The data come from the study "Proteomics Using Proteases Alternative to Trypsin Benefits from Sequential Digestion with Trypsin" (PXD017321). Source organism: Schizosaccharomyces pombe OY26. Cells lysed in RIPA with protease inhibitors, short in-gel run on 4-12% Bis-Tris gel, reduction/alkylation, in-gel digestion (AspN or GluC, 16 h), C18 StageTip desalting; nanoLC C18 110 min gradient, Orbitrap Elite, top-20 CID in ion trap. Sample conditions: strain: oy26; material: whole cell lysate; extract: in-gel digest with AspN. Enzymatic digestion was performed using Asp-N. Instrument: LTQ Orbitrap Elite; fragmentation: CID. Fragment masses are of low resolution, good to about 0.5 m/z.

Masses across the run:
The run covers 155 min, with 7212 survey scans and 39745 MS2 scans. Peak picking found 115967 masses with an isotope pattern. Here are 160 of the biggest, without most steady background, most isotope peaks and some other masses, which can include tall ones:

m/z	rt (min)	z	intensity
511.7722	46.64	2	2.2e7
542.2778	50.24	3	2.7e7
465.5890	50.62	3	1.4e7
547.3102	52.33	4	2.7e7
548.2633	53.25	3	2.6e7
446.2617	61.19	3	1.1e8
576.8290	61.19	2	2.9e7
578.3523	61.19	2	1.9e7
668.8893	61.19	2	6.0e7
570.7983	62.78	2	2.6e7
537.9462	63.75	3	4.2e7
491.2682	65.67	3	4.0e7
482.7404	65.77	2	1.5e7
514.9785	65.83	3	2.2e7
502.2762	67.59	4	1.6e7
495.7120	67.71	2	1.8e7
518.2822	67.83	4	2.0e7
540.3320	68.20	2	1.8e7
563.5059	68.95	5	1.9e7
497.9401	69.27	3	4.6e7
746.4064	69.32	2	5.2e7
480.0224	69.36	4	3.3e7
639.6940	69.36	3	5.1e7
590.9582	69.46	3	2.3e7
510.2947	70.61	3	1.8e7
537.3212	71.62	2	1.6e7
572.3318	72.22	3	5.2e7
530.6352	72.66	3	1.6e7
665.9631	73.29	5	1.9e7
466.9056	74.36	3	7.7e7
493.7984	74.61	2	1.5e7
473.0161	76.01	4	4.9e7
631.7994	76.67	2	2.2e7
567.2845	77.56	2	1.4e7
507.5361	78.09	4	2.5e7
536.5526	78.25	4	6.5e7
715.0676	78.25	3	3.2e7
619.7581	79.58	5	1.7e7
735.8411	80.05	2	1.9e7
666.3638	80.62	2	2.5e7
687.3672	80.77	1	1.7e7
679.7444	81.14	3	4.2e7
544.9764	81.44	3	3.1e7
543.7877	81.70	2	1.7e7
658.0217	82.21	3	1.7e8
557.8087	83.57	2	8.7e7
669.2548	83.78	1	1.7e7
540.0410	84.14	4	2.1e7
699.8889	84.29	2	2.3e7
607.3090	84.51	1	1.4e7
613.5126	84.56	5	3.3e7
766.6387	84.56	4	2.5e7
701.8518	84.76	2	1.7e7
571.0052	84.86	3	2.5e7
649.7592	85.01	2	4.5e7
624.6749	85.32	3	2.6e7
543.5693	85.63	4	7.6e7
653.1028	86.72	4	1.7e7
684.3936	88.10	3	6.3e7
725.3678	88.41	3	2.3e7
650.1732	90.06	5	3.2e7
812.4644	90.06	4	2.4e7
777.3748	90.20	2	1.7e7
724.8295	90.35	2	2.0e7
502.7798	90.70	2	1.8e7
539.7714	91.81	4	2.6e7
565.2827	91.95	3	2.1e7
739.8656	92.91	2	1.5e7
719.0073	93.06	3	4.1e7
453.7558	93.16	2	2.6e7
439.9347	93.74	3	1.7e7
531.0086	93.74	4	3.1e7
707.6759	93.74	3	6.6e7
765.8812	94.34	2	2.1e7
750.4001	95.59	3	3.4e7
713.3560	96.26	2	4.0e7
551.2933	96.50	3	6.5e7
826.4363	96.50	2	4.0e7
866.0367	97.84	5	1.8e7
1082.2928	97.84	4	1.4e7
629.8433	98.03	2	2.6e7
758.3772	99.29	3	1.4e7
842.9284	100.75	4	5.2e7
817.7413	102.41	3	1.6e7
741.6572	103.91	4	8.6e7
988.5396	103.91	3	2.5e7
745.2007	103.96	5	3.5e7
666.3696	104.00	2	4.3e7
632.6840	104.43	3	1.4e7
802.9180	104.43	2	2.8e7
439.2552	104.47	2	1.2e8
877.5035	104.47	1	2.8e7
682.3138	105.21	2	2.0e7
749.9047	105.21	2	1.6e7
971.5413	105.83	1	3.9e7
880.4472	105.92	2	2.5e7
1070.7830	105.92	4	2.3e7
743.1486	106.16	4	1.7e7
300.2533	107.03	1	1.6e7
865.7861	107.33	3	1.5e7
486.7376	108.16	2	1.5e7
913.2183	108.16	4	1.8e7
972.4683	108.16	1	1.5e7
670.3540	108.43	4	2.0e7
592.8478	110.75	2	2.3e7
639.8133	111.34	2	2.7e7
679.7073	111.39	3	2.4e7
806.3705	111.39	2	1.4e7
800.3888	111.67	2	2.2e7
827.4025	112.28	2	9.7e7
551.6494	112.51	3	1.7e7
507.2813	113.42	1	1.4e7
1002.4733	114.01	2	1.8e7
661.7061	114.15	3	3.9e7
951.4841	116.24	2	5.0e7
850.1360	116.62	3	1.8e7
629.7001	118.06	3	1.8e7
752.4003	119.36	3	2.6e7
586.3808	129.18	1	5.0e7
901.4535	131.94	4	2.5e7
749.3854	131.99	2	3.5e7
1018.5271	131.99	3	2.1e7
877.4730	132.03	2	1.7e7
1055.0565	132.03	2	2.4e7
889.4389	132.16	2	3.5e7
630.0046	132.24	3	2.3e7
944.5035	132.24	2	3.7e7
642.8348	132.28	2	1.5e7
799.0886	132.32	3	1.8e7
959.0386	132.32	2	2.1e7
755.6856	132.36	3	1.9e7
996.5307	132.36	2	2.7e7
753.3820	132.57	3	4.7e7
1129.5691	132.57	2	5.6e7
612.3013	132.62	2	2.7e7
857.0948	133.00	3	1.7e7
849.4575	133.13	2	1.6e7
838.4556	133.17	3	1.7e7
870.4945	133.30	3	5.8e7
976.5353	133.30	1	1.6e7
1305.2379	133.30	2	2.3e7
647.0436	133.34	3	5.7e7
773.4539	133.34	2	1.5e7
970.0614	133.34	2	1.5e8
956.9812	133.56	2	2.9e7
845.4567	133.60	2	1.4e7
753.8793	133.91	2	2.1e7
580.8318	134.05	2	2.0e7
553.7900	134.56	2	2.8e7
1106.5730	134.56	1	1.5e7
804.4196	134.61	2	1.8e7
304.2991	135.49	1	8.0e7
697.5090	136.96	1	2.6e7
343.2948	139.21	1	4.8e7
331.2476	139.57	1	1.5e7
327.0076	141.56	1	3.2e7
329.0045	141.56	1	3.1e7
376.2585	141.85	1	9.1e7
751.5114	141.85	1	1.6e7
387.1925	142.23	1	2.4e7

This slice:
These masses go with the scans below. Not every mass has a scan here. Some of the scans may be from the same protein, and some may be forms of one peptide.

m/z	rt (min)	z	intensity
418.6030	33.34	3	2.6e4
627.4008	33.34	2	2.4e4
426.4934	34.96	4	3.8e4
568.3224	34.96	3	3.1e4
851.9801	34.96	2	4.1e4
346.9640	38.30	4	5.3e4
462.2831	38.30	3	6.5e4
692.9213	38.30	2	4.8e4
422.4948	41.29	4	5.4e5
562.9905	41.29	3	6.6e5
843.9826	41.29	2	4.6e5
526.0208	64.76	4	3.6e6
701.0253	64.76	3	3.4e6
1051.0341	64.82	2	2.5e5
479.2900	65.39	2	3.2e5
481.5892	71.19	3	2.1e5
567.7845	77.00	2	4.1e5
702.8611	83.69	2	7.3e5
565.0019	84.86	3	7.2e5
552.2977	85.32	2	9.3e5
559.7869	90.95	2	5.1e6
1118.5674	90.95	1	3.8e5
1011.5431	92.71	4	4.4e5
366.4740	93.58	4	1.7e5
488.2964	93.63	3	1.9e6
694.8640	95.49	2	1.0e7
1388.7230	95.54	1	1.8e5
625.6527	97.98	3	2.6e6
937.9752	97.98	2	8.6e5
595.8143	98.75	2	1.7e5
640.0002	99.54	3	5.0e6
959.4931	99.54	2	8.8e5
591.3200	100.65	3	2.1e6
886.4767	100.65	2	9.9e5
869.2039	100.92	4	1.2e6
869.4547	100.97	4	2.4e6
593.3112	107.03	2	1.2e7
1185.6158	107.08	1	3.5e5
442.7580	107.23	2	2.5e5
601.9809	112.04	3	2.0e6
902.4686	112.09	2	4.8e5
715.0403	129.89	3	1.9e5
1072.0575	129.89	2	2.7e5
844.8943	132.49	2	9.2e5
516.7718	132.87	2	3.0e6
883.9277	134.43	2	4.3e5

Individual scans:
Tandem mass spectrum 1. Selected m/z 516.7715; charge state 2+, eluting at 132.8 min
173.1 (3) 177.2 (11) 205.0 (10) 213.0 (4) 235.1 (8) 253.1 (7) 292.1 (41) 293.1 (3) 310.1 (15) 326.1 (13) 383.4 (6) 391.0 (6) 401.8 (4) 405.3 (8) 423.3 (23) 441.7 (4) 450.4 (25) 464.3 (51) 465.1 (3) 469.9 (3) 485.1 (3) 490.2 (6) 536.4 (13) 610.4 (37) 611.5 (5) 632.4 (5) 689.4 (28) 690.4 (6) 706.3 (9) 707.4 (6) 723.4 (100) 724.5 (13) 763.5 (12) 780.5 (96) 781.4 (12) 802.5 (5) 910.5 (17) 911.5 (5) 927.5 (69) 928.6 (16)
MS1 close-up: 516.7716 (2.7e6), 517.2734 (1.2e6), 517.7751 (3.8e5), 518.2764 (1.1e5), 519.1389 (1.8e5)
What each peak is: b2 213.0 | y2-H2O 235.1 | y2 253.1 | y3 310.1 | b3 326.1 | b4 383.4 | y4-H2O 405.3 | y4 423.3 | y5 536.4 | b6 610.4 | b6 13C 611.5 | y6-H2O 632.4 | y7-H2O 689.4 | b7-NH3 706.3 | b7 723.4 | b7 13C 724.5 | b8-NH3 763.5 | b8 780.5 | b8 13C 781.4 | y8-H2O 802.5 | b9-NH3 910.5 | b9-NH3 13C 911.5 | b9 927.5 | b9 13C 928.6
Possible sequences: {"DPLGNLIGFS": "99%"}
Protein: ATP-dependent 6-phosphofructokinase (pfk1, O42938)

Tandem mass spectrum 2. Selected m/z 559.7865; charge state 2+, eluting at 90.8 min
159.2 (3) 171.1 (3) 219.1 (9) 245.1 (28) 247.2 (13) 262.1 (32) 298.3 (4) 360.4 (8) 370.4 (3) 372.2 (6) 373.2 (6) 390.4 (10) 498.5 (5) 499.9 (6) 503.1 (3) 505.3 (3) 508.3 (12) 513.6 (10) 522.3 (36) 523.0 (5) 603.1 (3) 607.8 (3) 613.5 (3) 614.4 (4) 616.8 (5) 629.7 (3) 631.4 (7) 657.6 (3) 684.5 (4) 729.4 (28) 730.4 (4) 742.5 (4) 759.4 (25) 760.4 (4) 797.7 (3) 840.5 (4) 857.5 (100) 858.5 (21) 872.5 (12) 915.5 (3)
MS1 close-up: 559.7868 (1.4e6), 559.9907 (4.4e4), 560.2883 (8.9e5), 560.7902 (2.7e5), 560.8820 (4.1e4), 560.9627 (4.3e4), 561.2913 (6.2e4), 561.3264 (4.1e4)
What each peak is: immonium W 159.2 | a2 219.1 | y2-NH3 or b4 2+ 245.1 | b2 247.2 | y2 262.1 | b3 360.4 | y3-H2O 372.2 | y3-NH3 373.2 | y3 390.4 | b8 2+ 522.3 | y5-NH3 614.4 | y5 631.4 | b6 729.4 | b6 13C 730.4 | y6-NH3 742.5 | y6 759.4 | y6 13C 760.4 | b7-NH3 840.5 | b7 857.5 | b7 13C 858.5 | y7 872.5
Possible sequences: {"DMIKQLQWG": "99%"}
Protein: ATP-dependent 6-phosphofructokinase (pfk1, O42938)

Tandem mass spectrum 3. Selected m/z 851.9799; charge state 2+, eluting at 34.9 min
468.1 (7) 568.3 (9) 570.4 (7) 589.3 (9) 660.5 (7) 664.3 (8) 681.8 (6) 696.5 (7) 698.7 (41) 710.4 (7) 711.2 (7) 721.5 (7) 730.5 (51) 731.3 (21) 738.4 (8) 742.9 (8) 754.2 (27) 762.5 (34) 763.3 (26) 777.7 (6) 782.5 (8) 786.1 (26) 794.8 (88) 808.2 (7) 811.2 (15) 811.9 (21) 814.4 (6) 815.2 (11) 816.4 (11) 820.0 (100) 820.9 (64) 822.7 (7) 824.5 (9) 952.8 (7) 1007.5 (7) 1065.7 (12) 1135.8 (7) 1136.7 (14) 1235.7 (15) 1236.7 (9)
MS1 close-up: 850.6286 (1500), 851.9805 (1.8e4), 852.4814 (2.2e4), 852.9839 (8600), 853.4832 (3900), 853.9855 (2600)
What each peak is: y5 468.1 | b6 568.3 | y14 2+ 681.8 | b7 696.5 | y15-H2O 2+ 721.5 | y15 2+ 730.5 | y16 2+ 794.8 | b16 2+ 814.4 | b8 824.5 | b9 952.8 | y10 1007.5 | b10 1065.7 | y11 1135.8 | b11 1136.7 | b12 1235.7 | b12 13C 1236.7
Possible sequences: {"DKPAGVKKKIAVM[Oxidation]TSGG": "99%"}
Protein: ATP-dependent 6-phosphofructokinase (pfk1, O42938)

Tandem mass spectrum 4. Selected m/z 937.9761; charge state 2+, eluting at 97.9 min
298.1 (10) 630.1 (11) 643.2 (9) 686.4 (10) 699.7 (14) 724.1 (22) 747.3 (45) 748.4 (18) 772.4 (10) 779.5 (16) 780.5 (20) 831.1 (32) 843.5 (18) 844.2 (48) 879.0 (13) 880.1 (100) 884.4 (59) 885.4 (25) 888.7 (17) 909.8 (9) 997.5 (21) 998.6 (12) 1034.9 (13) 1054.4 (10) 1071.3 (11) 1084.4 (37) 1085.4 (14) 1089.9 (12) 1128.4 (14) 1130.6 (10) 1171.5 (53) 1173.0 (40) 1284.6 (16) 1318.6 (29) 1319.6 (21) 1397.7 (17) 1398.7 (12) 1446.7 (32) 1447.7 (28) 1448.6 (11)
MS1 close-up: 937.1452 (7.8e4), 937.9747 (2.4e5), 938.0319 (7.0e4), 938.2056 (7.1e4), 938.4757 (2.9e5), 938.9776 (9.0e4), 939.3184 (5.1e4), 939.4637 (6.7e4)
What each peak is: b3-H2O 298.1 | b7-H2O or y12-H2O 2+ 686.4 | y6 747.3 | y6 13C 748.4 | b14 2+ 779.5 | y14 2+ 780.5 | y15 2+ 831.1 | y7 884.4 | y7 13C 885.4 | y8 997.5 | y8 13C 998.6 | y9 1084.4 | y9 13C 1085.4 | b11 1128.4 | y10 1171.5 | b12 1284.6 | y11 1318.6 | y11 13C 1319.6 | b13 1397.7 | b13 13C 1398.7 | y13 1446.7 | y13 13C 1447.7
Possible sequences: {"DVTIGAFSSLHRIC[Carbamidomethyl]EAV": "99%"}
Protein: ATP-dependent 6-phosphofructokinase (pfk1, O42938)

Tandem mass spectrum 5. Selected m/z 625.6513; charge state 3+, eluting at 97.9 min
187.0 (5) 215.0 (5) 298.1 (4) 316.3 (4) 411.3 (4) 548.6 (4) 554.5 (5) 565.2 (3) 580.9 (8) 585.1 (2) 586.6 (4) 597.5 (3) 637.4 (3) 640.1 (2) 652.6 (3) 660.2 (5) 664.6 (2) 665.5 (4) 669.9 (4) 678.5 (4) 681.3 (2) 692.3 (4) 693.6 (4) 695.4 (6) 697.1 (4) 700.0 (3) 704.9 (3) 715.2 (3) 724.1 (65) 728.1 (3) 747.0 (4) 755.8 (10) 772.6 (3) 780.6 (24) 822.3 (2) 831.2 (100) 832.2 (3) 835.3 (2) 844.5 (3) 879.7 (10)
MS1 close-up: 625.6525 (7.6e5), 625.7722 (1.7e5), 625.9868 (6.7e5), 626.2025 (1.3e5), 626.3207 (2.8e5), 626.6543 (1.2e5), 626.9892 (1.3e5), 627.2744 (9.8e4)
What each peak is: a2 187.0 | b2 215.0 | b3-H2O 298.1 | b16-H2O 3+ or b16-NH3 3+ 580.9 | y12 2+ 695.4 | y13 2+ 724.1 | y14 2+ 780.6 | y15 2+ 831.2 | b16 2+ 879.7
Possible sequences: {"DVTIGAFSSLHRIC[Carbamidomethyl]EAV": "99%"}
Protein: ATP-dependent 6-phosphofructokinase (pfk1, O42938)

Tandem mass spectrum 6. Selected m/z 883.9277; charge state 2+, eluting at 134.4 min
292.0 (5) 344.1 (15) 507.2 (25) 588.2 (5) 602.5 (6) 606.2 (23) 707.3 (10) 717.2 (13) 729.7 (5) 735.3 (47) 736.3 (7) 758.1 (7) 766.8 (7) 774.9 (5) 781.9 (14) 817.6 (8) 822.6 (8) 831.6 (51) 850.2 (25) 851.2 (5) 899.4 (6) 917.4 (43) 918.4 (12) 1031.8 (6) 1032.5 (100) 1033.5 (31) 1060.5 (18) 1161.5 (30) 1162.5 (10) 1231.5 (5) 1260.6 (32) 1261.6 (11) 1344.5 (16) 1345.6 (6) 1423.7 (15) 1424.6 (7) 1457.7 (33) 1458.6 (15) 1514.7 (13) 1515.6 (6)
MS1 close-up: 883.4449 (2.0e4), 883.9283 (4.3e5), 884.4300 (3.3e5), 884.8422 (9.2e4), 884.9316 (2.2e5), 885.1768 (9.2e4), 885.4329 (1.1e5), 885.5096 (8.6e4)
Relative to scan 1, this peptide measures about 734.31 Da heavier. Shifted by that mass: scan 1's b3 to 1060.5 (b9 here), b6 to 1344.5 (b12 here), b7 to 1457.7 (b13 here), b8 to 1514.7 (b14 here).
What each peak is: y3-H2O 292.0 | b3 344.1 | b4 507.2 | b5-H2O 588.2 | b5 606.2 | y7 707.3 | b6-H2O 717.2 | b6 735.3 | b6 13C 736.3 | b7 850.2 | b7 13C 851.2 | y9-H2O 899.4 | y9 917.4 | y9 13C 918.4 | y10 1032.5 | y10 13C 1033.5 | b9 1060.5 | y11 1161.5 | y11 13C 1162.5 | b11 1231.5 | y12 1260.6 | y12 13C 1261.6 | b12 1344.5 | b12 13C 1345.6 | y13 1423.7 | y13 13C 1424.6 | b13 1457.7 | b13 13C 1458.6 | b14 1514.7 | b14 13C 1515.6
Possible sequences: {"DEVYVEDPLGNLIGFS": "99%"}
Protein: ATP-dependent 6-phosphofructokinase (pfk1, O42938)

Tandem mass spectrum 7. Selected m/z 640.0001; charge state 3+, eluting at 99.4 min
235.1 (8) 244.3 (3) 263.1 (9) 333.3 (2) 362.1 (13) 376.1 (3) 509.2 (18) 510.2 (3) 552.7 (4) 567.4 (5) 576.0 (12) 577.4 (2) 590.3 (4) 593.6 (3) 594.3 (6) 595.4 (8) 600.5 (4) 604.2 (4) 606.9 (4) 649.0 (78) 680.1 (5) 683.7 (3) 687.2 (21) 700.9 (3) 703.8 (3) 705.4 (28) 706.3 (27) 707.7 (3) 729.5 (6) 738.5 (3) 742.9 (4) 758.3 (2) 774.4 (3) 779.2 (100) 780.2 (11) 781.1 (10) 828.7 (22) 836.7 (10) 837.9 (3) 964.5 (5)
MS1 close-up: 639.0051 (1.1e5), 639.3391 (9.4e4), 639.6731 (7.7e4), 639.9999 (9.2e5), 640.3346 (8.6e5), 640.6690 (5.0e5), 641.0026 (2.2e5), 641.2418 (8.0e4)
What each peak is: a2 235.1 | b2 263.1 | y2 333.3 | b3 362.1 | b4 509.2 | b4 13C 510.2 | y10 2+ 600.5 | b5-H2O 604.2 | y11 2+ 649.0 | b12 2+ 700.9 | y12 2+ 705.4 | y13 2+ 779.2 | y14 2+ 828.7
Possible sequences: {"DFVFIPERPAEVGKWQ": "99%"}
Protein: ATP-dependent 6-phosphofructokinase (pfk1, O42938)

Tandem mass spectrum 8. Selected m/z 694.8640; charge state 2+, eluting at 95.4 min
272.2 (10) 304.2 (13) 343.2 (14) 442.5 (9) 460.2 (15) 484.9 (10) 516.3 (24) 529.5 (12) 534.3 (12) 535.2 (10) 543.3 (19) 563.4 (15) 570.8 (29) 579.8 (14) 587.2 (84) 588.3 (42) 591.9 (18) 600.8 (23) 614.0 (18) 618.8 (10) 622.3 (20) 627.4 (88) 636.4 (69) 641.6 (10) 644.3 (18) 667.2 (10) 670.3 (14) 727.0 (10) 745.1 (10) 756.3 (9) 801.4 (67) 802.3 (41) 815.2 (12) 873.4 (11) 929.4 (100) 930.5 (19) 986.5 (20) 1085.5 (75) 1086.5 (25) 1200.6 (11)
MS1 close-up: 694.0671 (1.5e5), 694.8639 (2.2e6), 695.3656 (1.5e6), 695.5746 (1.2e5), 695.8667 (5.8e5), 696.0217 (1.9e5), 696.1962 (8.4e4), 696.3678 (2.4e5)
What each peak is: b2 272.2 | y3 304.2 | y5 460.2 | b4 516.3 | b10 2+ 543.3 | b5 587.2 | y6 588.3 | b11 2+ 600.8 | b12 2+ 636.4 | b6-H2O 670.3 | b7 801.4 | y9 873.4 | b8 929.4 | b8 13C 930.5 | y10 or b9 986.5 | b10 1085.5 | b10 13C 1086.5 | b11 1200.6
Possible sequences: {"DRMLATLQGVDAV": "99%"}
Protein: ATP-dependent 6-phosphofructokinase (pfk1, O42938)

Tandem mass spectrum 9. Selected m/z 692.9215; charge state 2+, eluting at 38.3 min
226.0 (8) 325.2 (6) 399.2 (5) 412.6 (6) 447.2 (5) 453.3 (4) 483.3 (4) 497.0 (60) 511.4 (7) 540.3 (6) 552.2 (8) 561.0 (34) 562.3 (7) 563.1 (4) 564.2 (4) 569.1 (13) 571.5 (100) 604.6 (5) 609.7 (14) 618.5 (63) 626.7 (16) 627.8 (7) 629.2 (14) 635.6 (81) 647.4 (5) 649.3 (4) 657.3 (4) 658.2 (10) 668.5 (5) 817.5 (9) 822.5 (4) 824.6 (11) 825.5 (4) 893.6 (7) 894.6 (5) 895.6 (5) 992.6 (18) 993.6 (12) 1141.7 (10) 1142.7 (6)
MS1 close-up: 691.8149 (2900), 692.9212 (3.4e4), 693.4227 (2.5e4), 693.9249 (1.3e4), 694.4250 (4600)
Relative to scan 3, this peptide measures about 318.12 Da lighter. Shared peaks include that scan's b8. Shifted by that mass, divided by the ion's charge: that scan's y11 to 817.5 (y7 here), y15 2+ to 571.5 (y11 2+ here), y16 2+ to 635.6 (y12 2+ here).
What each peak is: b2-H2O 226.0 | a6 540.3 | y5 561.0 | b11 2+ 569.1 | y11 2+ 571.5 | b12 2+ 618.5 | y12 2+ 635.6 | y7 817.5 | b8 824.6 | b8 13C 825.5 | y11 1141.7 | y11 13C 1142.7
Possible sequences: {"DKPAGVKKKIAVM": "99%"}
Protein: ATP-dependent 6-phosphofructokinase (pfk1, O42938)

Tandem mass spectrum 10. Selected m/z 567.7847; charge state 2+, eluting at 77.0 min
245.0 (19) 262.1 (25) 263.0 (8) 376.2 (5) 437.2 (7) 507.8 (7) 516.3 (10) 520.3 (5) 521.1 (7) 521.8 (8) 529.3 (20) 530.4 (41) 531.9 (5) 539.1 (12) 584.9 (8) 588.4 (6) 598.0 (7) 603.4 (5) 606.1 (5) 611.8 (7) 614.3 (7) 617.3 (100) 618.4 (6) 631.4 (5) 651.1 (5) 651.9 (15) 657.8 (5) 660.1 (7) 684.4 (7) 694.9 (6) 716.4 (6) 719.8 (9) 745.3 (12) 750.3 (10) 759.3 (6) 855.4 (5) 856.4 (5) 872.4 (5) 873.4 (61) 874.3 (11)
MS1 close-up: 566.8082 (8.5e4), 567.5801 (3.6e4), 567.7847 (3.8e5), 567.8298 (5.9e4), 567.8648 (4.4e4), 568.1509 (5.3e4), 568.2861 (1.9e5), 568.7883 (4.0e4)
Against scan 2, the neutral mass is about 16.00 Da heavier. Shared peaks include that scan's y2, y5, y6 and y7. Moved by the same mass, divided by the ion's charge: scan 2's b3 to 376.2, b6 to 745.3, b7 to 873.4, b8 2+ to 530.4.
What each peak is: b2-H2O 245.0 | y2 262.1 | b3 376.2 | b8 2+ 530.4 | y5 631.4 | b6 745.3 | y6 759.3 | y7 872.4 | b7 873.4 | b7 13C 874.3
Possible sequences: {"DM[Oxidation]IKQLQWG": "99%"}
Protein: ATP-dependent 6-phosphofructokinase (pfk1, O42938)

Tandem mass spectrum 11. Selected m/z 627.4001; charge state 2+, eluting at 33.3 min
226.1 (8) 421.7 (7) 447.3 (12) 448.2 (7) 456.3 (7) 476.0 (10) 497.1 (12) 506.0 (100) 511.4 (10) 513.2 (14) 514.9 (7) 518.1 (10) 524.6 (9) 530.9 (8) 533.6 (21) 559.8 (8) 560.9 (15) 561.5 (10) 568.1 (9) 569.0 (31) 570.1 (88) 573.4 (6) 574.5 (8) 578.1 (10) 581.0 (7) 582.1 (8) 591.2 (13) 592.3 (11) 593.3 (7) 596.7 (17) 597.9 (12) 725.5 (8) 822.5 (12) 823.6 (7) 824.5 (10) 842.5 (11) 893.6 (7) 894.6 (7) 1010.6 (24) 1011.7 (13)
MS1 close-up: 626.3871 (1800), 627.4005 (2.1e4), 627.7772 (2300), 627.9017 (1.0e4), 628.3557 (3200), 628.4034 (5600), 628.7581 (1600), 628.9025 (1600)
Against scan 9, the neutral mass is about 131.04 Da lighter. The peaks in common include that scan's b8 and b11 2+. Moved by the same mass, divided by the ion's charge: scan 9's y11 to 1010.6 (y10 here), y11 2+ to 506.0 (y10 2+ here), y12 2+ to 570.1 (y11 2+ here).
What each peak is: b2-H2O 226.1 | y8 2+ 421.7 | y10 2+ 506.0 | b10 2+ 533.6 | b6 568.1 | b11 2+ 569.0 | y11 2+ 570.1 | b8 824.5 | y8 842.5 | y10 1010.6 | y10 13C 1011.7
Possible sequences: {"DKPAGVKKKIAV": "99%"}
Protein: ATP-dependent 6-phosphofructokinase (pfk1, O42938)

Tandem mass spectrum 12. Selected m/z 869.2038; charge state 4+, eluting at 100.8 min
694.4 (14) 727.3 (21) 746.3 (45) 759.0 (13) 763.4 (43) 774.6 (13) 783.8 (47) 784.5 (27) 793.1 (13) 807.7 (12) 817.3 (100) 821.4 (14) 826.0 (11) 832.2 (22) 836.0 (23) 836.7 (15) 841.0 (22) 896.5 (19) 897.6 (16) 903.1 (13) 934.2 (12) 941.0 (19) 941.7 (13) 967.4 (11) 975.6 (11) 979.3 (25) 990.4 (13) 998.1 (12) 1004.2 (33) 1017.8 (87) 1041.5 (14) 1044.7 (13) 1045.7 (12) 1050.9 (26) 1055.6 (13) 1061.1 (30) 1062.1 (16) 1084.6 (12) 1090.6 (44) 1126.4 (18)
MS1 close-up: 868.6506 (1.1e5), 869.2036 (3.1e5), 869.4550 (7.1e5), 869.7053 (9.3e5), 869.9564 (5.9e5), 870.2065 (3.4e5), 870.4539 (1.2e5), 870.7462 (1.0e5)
What each peak is: b20 3+ 746.3 | b21 3+ 783.8 | b9-NH3 967.4 | b10 1055.6 | b29 3+ 1061.1 | b19 2+ 1090.6
Possible sequences: {"DTKAITPEQAKLYRHLTIVGLVGSIDNDMSST": "65%"}
Protein: ATP-dependent 6-phosphofructokinase (pfk1, O42938), if the peptide is right

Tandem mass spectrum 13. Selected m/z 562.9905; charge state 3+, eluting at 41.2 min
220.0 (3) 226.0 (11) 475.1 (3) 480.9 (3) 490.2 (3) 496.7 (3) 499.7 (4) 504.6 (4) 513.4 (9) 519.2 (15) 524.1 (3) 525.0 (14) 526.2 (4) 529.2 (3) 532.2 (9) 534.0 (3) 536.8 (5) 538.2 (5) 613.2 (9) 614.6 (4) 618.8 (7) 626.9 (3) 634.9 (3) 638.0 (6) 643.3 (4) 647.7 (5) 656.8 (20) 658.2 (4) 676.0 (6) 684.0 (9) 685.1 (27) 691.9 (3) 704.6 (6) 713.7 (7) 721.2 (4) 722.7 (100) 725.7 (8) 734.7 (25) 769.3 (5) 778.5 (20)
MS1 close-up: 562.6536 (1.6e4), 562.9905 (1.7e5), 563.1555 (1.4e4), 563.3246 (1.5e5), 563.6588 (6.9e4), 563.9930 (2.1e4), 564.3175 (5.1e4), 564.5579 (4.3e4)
What each peak is: y3 220.0 | b2-H2O 226.0 | b13 2+ 684.0 | y15 2+ 722.7 | b14 2+ 734.7
Possible sequences: {"DKPAGVKKKIAVMTSGG": "90%"}
Protein: ATP-dependent 6-phosphofructokinase (pfk1, O42938)

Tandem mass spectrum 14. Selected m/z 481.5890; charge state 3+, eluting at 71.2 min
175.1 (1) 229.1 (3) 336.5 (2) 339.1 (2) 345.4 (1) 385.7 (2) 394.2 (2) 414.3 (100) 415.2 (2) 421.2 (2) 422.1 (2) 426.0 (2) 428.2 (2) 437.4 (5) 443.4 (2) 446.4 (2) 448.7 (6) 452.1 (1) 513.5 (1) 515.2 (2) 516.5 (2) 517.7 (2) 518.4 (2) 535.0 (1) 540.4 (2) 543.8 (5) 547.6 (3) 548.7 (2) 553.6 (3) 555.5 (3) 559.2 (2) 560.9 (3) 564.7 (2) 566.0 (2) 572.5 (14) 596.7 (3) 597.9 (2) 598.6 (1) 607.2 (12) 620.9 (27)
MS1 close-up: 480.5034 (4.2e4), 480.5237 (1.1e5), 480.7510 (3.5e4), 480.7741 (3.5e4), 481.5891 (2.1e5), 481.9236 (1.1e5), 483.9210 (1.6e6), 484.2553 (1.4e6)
What each peak is: b4-H2O 339.1 | y7 2+ 385.7 | y12 3+ 414.3 | y10 2+ 543.8 | y5 or y11 2+ 572.5 | y12 2+ 620.9
Possible sequences: {"DSPGMNAVVRAVAR": "99%"}
Protein: ATP-dependent 6-phosphofructokinase (pfk1, O42938)

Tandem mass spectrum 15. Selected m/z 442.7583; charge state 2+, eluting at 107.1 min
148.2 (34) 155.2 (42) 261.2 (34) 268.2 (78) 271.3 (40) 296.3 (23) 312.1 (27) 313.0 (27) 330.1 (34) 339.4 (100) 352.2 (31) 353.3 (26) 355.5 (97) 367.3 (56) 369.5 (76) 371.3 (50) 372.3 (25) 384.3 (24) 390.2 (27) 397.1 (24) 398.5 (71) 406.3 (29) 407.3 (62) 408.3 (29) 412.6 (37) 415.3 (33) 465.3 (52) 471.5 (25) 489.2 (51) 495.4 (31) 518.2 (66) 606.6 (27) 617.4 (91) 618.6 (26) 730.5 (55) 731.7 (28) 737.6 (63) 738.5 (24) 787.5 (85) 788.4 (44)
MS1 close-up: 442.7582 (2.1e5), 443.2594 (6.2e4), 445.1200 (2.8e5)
What each peak is: y1 148.2 | b2 155.2 | y2 261.2 | b3 268.2 | b4 367.3 | y3 390.2 | b5 495.4 | y4 518.2 | y5 617.4 | y5 13C 618.6 | y6 730.5 | b7 737.6 | b7 13C 738.5 | y7 787.5 | y7 13C 788.4
Possible sequences: {"PGLVKELE": "99%"}
Protein: ATP-dependent 6-phosphofructokinase (pfk1, O42938)

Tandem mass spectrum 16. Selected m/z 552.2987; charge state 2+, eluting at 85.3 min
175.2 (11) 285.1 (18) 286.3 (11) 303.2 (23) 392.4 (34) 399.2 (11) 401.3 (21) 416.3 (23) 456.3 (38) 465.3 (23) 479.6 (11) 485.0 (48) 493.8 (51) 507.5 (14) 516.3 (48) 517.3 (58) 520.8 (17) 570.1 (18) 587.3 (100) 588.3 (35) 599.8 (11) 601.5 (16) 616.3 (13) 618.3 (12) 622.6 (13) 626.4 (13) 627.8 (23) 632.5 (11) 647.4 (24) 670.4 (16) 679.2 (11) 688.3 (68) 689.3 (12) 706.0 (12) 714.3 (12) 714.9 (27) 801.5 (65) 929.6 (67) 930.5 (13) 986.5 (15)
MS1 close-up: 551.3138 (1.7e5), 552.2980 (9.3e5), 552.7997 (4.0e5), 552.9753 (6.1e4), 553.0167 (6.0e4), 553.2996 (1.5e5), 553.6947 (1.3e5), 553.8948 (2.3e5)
Relative to scan 8, the neutral mass is about 285.13 Da lighter. Recurring here: that scan's b4, b5, b7 and b8. Shifted by that mass, divided by the ion's charge: scan 8's b12 2+ to 493.8 (b9 2+ here), y5 to 175.2 (y2 here), y6 to 303.2 (y3 here), y9 to 588.3 (y6 here).
What each peak is: y2 175.2 | y3-H2O 285.1 | y3 303.2 | y4-NH3 399.2 | b7 2+ 401.3 | y4 416.3 | b8 2+ 465.3 | b9 2+ 493.8 | b4 516.3 | y5 517.3 | b5 587.3 | y6 588.3 | b6-H2O 670.4 | b6 688.3 | b6 13C 689.3 | b7 801.5 | b8 929.6 | b8 13C 930.5 | b9 986.5
Possible sequences: {"DRMLATLQGV": "99%"}
Protein: ATP-dependent 6-phosphofructokinase (pfk1, O42938)

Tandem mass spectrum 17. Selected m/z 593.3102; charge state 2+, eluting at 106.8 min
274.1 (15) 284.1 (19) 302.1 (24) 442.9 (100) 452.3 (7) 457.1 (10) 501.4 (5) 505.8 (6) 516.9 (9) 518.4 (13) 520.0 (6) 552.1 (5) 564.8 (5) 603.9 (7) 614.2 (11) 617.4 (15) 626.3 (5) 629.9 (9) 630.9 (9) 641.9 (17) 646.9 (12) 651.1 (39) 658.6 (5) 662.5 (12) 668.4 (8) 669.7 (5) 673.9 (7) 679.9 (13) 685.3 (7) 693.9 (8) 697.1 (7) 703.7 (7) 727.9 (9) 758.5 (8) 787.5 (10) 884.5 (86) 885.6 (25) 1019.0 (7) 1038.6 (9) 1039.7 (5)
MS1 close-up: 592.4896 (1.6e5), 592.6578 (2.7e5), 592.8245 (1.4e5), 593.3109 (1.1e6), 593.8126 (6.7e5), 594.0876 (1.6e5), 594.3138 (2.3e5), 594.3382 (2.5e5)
Relative to scan 15, this peptide measures about 301.10 Da heavier. The peaks in common include scan 15's y4, y5 and y7. Moved by the same mass: that scan's b4 to 668.4 (b6 here), b7 to 1038.6 (b9 here).
What each peak is: a2 274.1 | b2-H2O 284.1 | b2 302.1 | y8 2+ 442.9 | y4-NH3 501.4 | y4 518.4 | b9 2+ 520.0 | y5 617.4 | b6 668.4 | y7 787.5 | y8 884.5 | y8 13C 885.6 | b9 1038.6 | b9 13C 1039.7
Possible sequences: {"DWPGLVKELE": "99%"}
Protein: ATP-dependent 6-phosphofructokinase (pfk1, O42938)

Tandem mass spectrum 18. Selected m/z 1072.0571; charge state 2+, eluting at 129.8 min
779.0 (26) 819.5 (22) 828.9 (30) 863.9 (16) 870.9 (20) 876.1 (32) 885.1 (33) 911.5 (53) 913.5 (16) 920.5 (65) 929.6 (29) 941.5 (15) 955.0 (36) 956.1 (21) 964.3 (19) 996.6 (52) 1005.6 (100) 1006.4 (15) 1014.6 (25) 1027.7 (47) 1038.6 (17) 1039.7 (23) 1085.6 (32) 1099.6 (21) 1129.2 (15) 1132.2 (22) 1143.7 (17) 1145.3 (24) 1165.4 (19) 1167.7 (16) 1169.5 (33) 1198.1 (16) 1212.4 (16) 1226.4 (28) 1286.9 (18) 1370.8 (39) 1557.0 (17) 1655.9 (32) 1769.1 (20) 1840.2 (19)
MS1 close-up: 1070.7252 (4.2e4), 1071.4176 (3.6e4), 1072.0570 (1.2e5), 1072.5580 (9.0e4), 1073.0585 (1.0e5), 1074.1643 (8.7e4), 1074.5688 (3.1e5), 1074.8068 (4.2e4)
Relative to scan 8, this peptide measures about 754.39 Da heavier. The peaks in common include scan 8's b8 and b10. Shifted by that mass, divided by the ion's charge: that scan's b10 2+ to 920.5 (b18 2+ here).
What each peak is: b15 2+ 779.0 | b17 2+ 885.1 | b8-H2O 911.5 | b18 2+ 920.5 | b8 929.6 | b19 2+ 964.3 | y20-H2O 2+ or b20-H2O 2+ 1005.6 | y20 2+ or b20 2+ 1014.6 | b10 1085.6 | b13 1370.8 | y16 or b15 1557.0 | b16 1655.9 | b17 1769.1
Possible sequences: {"DRMLATLQGVDAVDAVLASTP": "90%"}
Protein: ATP-dependent 6-phosphofructokinase (pfk1, O42938)

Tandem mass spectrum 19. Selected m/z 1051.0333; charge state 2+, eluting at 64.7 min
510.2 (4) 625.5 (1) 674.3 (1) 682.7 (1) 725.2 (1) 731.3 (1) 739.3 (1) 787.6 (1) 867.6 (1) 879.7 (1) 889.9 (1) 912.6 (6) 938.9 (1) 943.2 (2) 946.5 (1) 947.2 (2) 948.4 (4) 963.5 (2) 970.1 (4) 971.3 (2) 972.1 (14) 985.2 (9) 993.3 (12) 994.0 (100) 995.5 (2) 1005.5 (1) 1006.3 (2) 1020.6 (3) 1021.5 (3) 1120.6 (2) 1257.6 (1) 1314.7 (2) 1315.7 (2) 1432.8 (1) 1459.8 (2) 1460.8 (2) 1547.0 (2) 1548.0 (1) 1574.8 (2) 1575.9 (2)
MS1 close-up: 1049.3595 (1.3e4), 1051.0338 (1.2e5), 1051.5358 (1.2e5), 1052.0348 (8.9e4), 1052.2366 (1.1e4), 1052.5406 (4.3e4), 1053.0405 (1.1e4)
What each peak is: y4 510.2 | y18 2+ 994.0 | y12 1314.7 | y12 13C 1315.7 | b15-NH3 1574.8 | b15-NH3 13C 1575.9
Possible sequences: {"DTRVTTLGHVQRGGIPC[Carbamidomethyl]AY": "99%"}
Protein: ATP-dependent 6-phosphofructokinase (pfk1, O42938)

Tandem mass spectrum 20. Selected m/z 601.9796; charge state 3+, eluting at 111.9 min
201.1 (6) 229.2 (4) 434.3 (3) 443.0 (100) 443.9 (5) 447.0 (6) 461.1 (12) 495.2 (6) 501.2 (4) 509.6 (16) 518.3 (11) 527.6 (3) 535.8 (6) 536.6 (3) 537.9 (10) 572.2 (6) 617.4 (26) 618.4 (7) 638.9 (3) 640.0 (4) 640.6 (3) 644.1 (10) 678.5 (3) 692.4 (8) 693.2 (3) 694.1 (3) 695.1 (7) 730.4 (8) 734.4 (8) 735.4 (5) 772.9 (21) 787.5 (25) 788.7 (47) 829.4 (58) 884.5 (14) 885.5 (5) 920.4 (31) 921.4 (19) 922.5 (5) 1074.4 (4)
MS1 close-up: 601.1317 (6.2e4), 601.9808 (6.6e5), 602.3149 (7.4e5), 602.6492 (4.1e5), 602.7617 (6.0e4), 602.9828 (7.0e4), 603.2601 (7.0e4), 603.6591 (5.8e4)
Relative to scan 17, this peptide measures about 618.31 Da heavier. The peaks in common include that scan's y4, y5, y7, y8 and y8 2+. Moved by the same mass, divided by the ion's charge: that scan's b2 to 920.4 (b7 here), b9 2+ to 829.4 (b14 2+ here).
What each peak is: a2 201.1 | b2 229.2 | y8 2+ 443.0 | b7 2+ 461.1 | b8 2+ or b13-H2O 3+ 509.6 | y4 518.3 | y9 2+ 535.8 | b9 2+ 537.9 | y5 617.4 | y5 13C 618.4 | b11 2+ 644.1 | y6 730.4 | b6 734.4 | b6 13C 735.4 | y7 787.5 | y13 2+ 788.7 | b14 2+ 829.4 | y8 884.5 | y8 13C 885.5 | b7 920.4 | b7 13C 921.4 | b9 1074.4
Possible sequences: {"DIFRSDWPGLVKELE": "99%"}
Protein: ATP-dependent 6-phosphofructokinase (pfk1, O42938)

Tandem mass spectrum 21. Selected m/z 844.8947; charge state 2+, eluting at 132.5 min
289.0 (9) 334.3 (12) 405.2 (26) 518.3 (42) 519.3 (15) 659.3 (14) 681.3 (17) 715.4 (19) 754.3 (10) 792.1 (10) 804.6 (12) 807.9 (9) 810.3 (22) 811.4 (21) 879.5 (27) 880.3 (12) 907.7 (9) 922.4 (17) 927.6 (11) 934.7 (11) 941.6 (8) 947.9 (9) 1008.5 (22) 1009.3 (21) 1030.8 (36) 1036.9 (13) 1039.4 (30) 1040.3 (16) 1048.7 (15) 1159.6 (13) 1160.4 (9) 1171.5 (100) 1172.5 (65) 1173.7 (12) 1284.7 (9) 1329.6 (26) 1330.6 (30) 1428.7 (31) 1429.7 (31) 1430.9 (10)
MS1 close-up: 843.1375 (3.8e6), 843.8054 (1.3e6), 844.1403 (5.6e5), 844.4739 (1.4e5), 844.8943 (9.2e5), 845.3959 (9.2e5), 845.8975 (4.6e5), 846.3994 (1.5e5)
What each peak is: b3 334.3 | b4 405.2 | b5 518.3 | b5 13C 519.3 | y7 659.3 | b6 681.3 | b7 810.3 | y9 879.5 | y9 13C 880.3 | y10 1008.5 | b10 1159.6 | b10 13C 1160.4 | y11 1171.5 | y11 13C 1172.5 | y12 1284.7 | b12 1329.6 | b13 1428.7 | b13 13C 1429.7
Possible sequences: {"DAFAIYEGYEGLVQGG": "99%"}
Protein: ATP-dependent 6-phosphofructokinase (pfk1, O42938)

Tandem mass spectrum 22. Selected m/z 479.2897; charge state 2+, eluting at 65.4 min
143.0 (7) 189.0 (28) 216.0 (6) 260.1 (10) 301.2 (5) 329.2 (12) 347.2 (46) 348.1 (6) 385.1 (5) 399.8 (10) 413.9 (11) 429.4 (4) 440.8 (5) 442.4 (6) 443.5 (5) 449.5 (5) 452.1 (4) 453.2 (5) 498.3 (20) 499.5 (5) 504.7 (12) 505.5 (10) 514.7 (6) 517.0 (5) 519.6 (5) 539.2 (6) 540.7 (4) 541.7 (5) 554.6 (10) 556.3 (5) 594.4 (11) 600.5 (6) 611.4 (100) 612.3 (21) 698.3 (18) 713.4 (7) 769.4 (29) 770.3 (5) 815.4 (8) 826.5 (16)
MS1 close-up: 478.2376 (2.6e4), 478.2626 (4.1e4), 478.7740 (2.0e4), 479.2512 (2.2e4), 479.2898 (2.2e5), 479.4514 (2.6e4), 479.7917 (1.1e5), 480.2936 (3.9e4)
What each peak is: b2 143.0 | y2 189.0 | y3 260.1 | y4-H2O 329.2 | y4 347.2 | b4 385.1 | b9 2+ 413.9 | b5 498.3 | b5 13C 499.5 | b6 611.4 | b6 13C 612.3 | b7 698.3 | b8 769.4 | b8 13C 770.3 | y8 815.4 | b9 826.5
Possible sequences: {"AAKNLISAGI": "99%"}
Protein: ATP-dependent 6-phosphofructokinase (pfk1, O42938)

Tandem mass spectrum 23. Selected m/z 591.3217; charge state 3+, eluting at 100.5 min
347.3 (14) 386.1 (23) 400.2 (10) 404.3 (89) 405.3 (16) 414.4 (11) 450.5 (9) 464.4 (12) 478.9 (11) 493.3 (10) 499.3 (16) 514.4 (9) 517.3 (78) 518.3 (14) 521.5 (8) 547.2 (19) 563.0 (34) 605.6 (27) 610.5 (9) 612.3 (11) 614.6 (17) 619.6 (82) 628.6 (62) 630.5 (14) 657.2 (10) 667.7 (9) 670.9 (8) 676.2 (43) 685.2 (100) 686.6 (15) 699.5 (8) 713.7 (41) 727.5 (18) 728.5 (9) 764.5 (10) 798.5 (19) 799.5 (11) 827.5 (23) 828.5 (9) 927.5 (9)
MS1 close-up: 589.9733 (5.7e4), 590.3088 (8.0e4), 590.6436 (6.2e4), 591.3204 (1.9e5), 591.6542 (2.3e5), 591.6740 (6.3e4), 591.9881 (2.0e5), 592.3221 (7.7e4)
What each peak is: y3 347.3 | y4 404.3 | y4 13C 405.3 | b8 2+ 464.4 | y5-H2O 499.3 | y5 517.3 | y5 13C 518.3 | b10 2+ 521.5 | b11-H2O 2+ 563.0 | b12-H2O 2+ 619.6 | b12 2+ 628.6 | y6 630.5 | b13-H2O 2+ 676.2 | b13 2+ 685.2 | b14 2+ 713.7 | b6 727.5 | b6 13C 728.5 | b7 798.5 | b8 927.5
Possible sequences: {"DVRGWLAEGGTLIGTAR": "99%"}
Protein: ATP-dependent 6-phosphofructokinase (pfk1, O42938)

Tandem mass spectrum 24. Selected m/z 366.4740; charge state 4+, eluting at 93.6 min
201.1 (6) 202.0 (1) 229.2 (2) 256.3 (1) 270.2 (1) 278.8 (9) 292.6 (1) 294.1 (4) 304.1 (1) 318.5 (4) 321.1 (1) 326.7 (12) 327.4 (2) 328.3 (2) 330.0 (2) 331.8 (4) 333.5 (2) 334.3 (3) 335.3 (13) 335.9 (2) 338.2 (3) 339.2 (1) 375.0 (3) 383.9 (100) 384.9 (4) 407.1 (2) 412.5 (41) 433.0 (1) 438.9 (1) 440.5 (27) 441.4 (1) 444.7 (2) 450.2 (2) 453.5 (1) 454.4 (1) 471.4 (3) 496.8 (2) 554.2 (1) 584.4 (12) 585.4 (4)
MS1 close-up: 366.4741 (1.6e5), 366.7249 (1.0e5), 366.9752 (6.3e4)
What each peak is: a2 201.1 | b2 229.2 | y7 3+ 294.1 | y8 3+ 331.8 | y5 2+ 334.3 | y6 2+ 383.9 | y10 3+ 412.5 | y7 2+ 440.5 | b4 471.4 | b5 584.4 | b5 13C 585.4
Possible sequences: {"DIKNLLVERLHL": "99%"}
Protein: ATP-dependent 6-phosphofructokinase (pfk1, O42938)

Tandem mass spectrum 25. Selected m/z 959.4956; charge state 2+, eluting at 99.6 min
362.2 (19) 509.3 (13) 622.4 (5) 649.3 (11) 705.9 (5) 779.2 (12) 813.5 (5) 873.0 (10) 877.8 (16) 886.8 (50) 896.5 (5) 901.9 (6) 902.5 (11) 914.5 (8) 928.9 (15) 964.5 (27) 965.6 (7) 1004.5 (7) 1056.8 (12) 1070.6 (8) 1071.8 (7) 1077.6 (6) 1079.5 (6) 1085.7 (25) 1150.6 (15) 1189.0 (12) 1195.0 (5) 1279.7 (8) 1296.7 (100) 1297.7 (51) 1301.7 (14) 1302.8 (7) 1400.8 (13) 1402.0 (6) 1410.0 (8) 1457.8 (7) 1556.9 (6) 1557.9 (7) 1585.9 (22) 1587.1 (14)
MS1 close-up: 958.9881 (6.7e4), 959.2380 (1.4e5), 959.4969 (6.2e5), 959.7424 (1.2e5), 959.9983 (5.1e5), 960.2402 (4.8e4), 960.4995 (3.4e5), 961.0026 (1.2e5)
The same neutral mass as scan 7, at another charge and at about the same time. Recurring here: scan 7's b3, b4 and y13 2+.
What each peak is: b3 362.2 | b4 509.3 | b5 622.4 | y13 2+ 779.2 | b15 2+ 886.8 | y8-H2O 896.5 | y15 2+ 901.9 | y8 914.5 | b8 1004.5 | y9 1070.6 | y11-NH3 1279.7 | y11 1296.7 | y11 13C 1297.7 | b11 1301.7 | b11 13C 1302.8 | b12 1400.8 | b12 13C 1402.0 | y12 1410.0 | b13 1457.8 | y13 1556.9 | a14 1557.9 | b14 1585.9 | b14 13C 1587.1
Possible sequences: {"DFVFIPERPAEVGKWQ": "99%"}
Protein: ATP-dependent 6-phosphofructokinase (pfk1, O42938)

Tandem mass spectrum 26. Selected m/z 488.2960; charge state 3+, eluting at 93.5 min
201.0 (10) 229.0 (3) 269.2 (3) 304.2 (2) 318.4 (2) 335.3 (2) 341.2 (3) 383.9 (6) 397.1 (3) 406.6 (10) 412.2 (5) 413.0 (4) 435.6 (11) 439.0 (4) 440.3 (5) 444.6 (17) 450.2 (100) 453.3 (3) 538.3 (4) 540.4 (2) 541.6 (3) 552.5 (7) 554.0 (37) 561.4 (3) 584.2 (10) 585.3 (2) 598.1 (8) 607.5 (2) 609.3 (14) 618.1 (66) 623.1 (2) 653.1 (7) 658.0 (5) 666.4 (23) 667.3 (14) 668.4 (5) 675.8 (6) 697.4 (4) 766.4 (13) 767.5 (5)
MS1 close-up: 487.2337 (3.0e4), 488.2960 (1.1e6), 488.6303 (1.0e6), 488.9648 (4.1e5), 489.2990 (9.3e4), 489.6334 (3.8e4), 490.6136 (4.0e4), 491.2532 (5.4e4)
The same neutral mass as scan 24, at another charge and at about the same time. Shared peaks include scan 24's b2, b5, y6 2+ and y7 2+.
What each peak is: a2 201.0 | b2 229.0 | y2 269.2 | y6 2+ 383.9 | y7 2+ 440.3 | b11 3+ 444.6 | y11 3+ 450.2 | b4-H2O 453.3 | y4 538.3 | y9 2+ 554.0 | b5 584.2 | b5 13C 585.3 | b10 2+ 598.1 | y10-NH3 2+ or y10-H2O 2+ 609.3 | y10 2+ 618.1 | b11 2+ 666.4 | b6 697.4 | y6 766.4 | y6 13C 767.5
Possible sequences: {"DIKNLLVERLHL": "99%"}
Protein: ATP-dependent 6-phosphofructokinase (pfk1, O42938)

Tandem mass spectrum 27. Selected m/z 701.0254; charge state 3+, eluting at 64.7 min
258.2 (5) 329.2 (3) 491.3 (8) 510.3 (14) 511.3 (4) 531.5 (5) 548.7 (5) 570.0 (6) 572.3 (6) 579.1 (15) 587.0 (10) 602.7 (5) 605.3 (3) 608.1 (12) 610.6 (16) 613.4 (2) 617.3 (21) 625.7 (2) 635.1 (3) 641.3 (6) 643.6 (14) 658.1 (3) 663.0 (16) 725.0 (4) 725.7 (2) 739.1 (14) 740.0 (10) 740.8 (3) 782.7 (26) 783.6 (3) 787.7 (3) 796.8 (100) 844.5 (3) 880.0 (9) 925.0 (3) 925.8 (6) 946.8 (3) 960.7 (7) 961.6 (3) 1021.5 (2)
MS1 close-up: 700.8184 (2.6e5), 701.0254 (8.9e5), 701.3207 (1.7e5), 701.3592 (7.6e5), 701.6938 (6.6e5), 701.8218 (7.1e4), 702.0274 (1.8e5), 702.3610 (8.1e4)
What each peak is: b9 2+ 491.3 | y4 510.3 | b17 3+ 617.3 | y12 2+ 658.1 | y18 3+ 663.0 | b15 2+ 796.8 | b8 844.5 | b17 2+ 925.0 | b18 2+ 960.7 | y9 1021.5
Possible sequences: {"DTRVTTLGHVQRGGIPC[Carbamidomethyl]AY": "99%"}
Protein: ATP-dependent 6-phosphofructokinase (pfk1, O42938)

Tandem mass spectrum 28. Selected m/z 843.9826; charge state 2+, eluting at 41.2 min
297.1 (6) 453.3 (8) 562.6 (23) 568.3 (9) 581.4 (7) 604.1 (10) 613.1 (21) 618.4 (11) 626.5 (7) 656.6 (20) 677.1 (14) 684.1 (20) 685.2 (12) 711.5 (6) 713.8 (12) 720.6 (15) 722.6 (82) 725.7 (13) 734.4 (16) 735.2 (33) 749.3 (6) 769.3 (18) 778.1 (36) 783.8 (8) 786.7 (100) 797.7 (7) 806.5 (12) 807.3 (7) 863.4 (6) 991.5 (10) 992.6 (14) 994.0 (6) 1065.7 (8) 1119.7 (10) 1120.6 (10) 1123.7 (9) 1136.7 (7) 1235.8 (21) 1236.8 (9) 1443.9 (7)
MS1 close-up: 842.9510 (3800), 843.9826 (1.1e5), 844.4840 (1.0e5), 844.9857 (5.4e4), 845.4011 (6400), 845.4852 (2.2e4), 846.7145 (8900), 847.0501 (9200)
The same neutral mass as scan 13, in a different charge state and at about the same time. Recurring here: scan 13's b13 2+, b14 2+ and y15 2+.
What each peak is: b6 568.3 | b12 2+ 618.4 | b13 2+ 684.1 | y15 2+ 722.6 | b14 2+ 734.4 | y8 735.2 | b15 2+ 778.1 | y16 2+ 786.7 | b8-H2O 806.5 | b8-H2O 13C 807.3 | y9 863.4 | y10 991.5 | b10 1065.7 | y11 or b11-NH3 1119.7 | b11 1136.7 | b12 1235.8 | b12 13C 1236.8 | y15 1443.9
Possible sequences: {"DKPAGVKKKIAVMTSGG": "99%"}
Protein: ATP-dependent 6-phosphofructokinase (pfk1, O42938)

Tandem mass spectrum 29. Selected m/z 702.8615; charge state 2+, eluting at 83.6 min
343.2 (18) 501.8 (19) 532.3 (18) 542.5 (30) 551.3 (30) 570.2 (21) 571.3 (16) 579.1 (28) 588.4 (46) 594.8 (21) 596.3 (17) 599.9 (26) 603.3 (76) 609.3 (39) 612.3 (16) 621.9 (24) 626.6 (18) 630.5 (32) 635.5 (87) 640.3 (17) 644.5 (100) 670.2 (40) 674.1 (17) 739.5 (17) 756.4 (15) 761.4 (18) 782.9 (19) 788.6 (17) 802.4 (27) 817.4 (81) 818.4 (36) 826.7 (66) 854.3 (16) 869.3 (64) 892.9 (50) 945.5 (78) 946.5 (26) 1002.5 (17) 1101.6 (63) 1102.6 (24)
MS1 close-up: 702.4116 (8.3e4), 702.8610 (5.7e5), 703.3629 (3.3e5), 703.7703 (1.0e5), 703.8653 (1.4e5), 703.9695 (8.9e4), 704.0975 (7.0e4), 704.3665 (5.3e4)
Against scan 8, the neutral mass is about 15.99 Da heavier. Recurring here: that scan's y6. Shifted by that mass: that scan's b4 to 532.3, b5 to 603.3, b7 to 817.4, b8 to 945.5, b10 to 1101.6.
What each peak is: b9 2+ 501.8 | b4 532.3 | b10 2+ 551.3 | y6 588.4 | b5 603.3 | b12 2+ 644.5 | y8 802.4 | b7 817.4 | b7 13C 818.4 | b8 945.5 | b8 13C 946.5 | b9 1002.5 | b10 1101.6 | b10 13C 1102.6
Possible sequences: {"DRM[Oxidation]LATLQGVDAV": "99%"}
Protein: ATP-dependent 6-phosphofructokinase (pfk1, O42938)

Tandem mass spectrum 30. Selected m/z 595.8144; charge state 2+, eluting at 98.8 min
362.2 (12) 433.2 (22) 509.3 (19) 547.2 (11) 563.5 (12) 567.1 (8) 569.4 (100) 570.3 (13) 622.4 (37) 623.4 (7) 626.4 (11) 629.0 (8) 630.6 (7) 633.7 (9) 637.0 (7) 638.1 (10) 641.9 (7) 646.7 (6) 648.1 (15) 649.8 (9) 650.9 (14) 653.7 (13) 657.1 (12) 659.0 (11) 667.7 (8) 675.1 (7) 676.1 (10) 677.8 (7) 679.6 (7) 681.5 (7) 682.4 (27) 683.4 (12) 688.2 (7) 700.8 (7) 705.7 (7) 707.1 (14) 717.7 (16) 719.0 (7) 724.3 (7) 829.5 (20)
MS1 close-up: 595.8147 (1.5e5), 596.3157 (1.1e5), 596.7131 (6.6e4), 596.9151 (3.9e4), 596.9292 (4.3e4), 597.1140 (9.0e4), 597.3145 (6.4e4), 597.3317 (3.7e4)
Relative to scan 25, the neutral mass is about 727.36 Da lighter. Recurring here: that scan's b3, b4 and b5. Moved by the same mass: scan 25's y11 to 569.4 (y5 here), y12 to 682.4 (y6 here), y13 to 829.5 (y7 here).
What each peak is: b3 362.2 | b4 509.3 | y5 569.4 | y5 13C 570.3 | b5 622.4 | b5 13C 623.4 | y6 682.4 | y6 13C 683.4 | y7 829.5
Possible sequences: {"DFVFIPERPA": "90%"}
Protein: ATP-dependent 6-phosphofructokinase (pfk1, O42938)

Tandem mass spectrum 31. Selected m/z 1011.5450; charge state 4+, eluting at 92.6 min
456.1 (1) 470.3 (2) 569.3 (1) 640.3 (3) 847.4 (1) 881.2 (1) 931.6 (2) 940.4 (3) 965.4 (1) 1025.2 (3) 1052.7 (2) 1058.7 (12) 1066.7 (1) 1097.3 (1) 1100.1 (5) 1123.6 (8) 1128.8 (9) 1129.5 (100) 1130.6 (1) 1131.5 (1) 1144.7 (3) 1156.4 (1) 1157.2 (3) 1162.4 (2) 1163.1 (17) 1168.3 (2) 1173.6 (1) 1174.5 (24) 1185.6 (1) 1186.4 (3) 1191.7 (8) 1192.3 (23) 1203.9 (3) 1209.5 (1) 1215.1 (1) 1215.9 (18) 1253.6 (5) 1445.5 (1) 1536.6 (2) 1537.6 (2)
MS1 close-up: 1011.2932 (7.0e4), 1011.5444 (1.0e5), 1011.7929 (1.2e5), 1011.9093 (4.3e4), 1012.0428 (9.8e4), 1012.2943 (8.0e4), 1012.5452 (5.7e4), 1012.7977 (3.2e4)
What each peak is: b7-H2O 640.3 | y29 3+ 1058.7 | b33 3+ 1163.1 | y33 3+ 1191.7
Possible sequences: {"DAVLASTPDTPSPMIAINGNKINRKPLMEAVKLTHEVA as its M+1 isotope": "55%"}
Protein: ATP-dependent 6-phosphofructokinase (pfk1, O42938), if the peptide is right

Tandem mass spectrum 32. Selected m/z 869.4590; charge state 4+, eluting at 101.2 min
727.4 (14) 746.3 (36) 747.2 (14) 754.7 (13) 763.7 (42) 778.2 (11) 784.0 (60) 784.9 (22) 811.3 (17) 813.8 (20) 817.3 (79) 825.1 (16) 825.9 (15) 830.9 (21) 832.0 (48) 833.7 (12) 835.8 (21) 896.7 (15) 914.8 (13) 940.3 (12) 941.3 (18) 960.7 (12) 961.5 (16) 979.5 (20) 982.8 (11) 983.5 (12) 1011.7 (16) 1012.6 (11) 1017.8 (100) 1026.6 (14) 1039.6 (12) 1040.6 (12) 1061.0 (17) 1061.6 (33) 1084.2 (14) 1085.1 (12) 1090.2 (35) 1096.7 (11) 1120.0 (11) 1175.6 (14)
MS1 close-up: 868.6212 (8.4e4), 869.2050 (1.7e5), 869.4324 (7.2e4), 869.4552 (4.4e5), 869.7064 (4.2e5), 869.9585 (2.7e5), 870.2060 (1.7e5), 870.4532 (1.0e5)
What each peak is: b7 727.4 | b20 3+ 746.3 | b21 3+ 784.0 | y10 1026.6 | b18 2+ 1040.6
Possible sequences: {"DTKAITPEQAKLYRHLTIVGLVGSIDNDMSST as its M+1 isotope": "85%"}
Protein: ATP-dependent 6-phosphofructokinase (pfk1, O42938)

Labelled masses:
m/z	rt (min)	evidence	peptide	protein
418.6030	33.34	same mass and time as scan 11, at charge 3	DKPAGVKKKIAV	pfk1
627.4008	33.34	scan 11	DKPAGVKKKIAV	pfk1
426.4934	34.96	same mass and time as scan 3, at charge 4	DKPAGVKKKIAVM[Oxidation]TSGG	pfk1
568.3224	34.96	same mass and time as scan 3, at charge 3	DKPAGVKKKIAVM[Oxidation]TSGG	pfk1
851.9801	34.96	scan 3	DKPAGVKKKIAVM[Oxidation]TSGG	pfk1
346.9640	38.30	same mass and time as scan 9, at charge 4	DKPAGVKKKIAVM	pfk1
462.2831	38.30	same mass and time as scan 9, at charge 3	DKPAGVKKKIAVM	pfk1
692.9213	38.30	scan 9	DKPAGVKKKIAVM	pfk1
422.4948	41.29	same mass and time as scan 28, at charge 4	DKPAGVKKKIAVMTSGG	pfk1
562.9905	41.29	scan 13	DKPAGVKKKIAVMTSGG	pfk1
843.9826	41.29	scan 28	DKPAGVKKKIAVMTSGG	pfk1
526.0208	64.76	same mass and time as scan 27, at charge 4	DTRVTTLGHVQRGGIPC[Carbamidomethyl]AY	pfk1
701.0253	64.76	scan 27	DTRVTTLGHVQRGGIPC[Carbamidomethyl]AY	pfk1
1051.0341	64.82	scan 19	DTRVTTLGHVQRGGIPC[Carbamidomethyl]AY	pfk1
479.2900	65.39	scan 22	AAKNLISAGI	pfk1
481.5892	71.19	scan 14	DSPGMNAVVRAVAR	pfk1
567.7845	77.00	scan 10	DM[Oxidation]IKQLQWG	pfk1
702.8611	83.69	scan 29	DRM[Oxidation]LATLQGVDAV	pfk1
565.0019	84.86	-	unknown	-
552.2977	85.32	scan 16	DRMLATLQGV	pfk1
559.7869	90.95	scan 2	DMIKQLQWG	pfk1
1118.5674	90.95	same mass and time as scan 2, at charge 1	DMIKQLQWG	pfk1
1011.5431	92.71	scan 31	DAVLASTPDTPSPMIAINGNKINRKPLMEAVKLTHEVA as its M+1 isotope (uncertain)	pfk1, if the peptide is right
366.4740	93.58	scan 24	DIKNLLVERLHL	pfk1
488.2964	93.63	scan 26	DIKNLLVERLHL	pfk1
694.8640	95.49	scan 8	DRMLATLQGVDAV	pfk1
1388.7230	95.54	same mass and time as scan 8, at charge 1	DRMLATLQGVDAV	pfk1
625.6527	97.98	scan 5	DVTIGAFSSLHRIC[Carbamidomethyl]EAV	pfk1
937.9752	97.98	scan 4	DVTIGAFSSLHRIC[Carbamidomethyl]EAV	pfk1
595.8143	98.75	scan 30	DFVFIPERPA	pfk1
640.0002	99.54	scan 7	DFVFIPERPAEVGKWQ	pfk1
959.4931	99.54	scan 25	DFVFIPERPAEVGKWQ	pfk1
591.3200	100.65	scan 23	DVRGWLAEGGTLIGTAR	pfk1
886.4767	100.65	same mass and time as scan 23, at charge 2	DVRGWLAEGGTLIGTAR	pfk1
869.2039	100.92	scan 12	DTKAITPEQAKLYRHLTIVGLVGSIDNDMSST (uncertain)	pfk1, if the peptide is right
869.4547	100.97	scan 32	DTKAITPEQAKLYRHLTIVGLVGSIDNDMSST as its M+1 isotope	pfk1
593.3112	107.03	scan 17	DWPGLVKELE	pfk1
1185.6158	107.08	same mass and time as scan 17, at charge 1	DWPGLVKELE	pfk1
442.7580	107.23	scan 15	PGLVKELE	pfk1
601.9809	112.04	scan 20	DIFRSDWPGLVKELE	pfk1
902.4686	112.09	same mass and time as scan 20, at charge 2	DIFRSDWPGLVKELE	pfk1
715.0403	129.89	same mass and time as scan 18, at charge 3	DRMLATLQGVDAVDAVLASTP	pfk1
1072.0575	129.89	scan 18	DRMLATLQGVDAVDAVLASTP	pfk1
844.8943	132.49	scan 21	DAFAIYEGYEGLVQGG	pfk1
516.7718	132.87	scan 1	DPLGNLIGFS	pfk1
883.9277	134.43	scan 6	DEVYVEDPLGNLIGFS	pfk1

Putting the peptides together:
- Scans 1, 2, 3, 4, 5, 6, 7, 8, 9, 10, 11, 13, 14, 15, 16, 17, 18, 19, 20, 21, 22, 23, 24, 25, 26, 27, 28, 29, 30 and 32: 22 peptides of ATP-dependent 6-phosphofructokinase (pfk1, O42938). These scans cover residues 131-146, 188-218, 226-267, 280-289, 305-368, 405-420 and 458-509 of its 942 residues. Scans 12 and 31 may belong here too.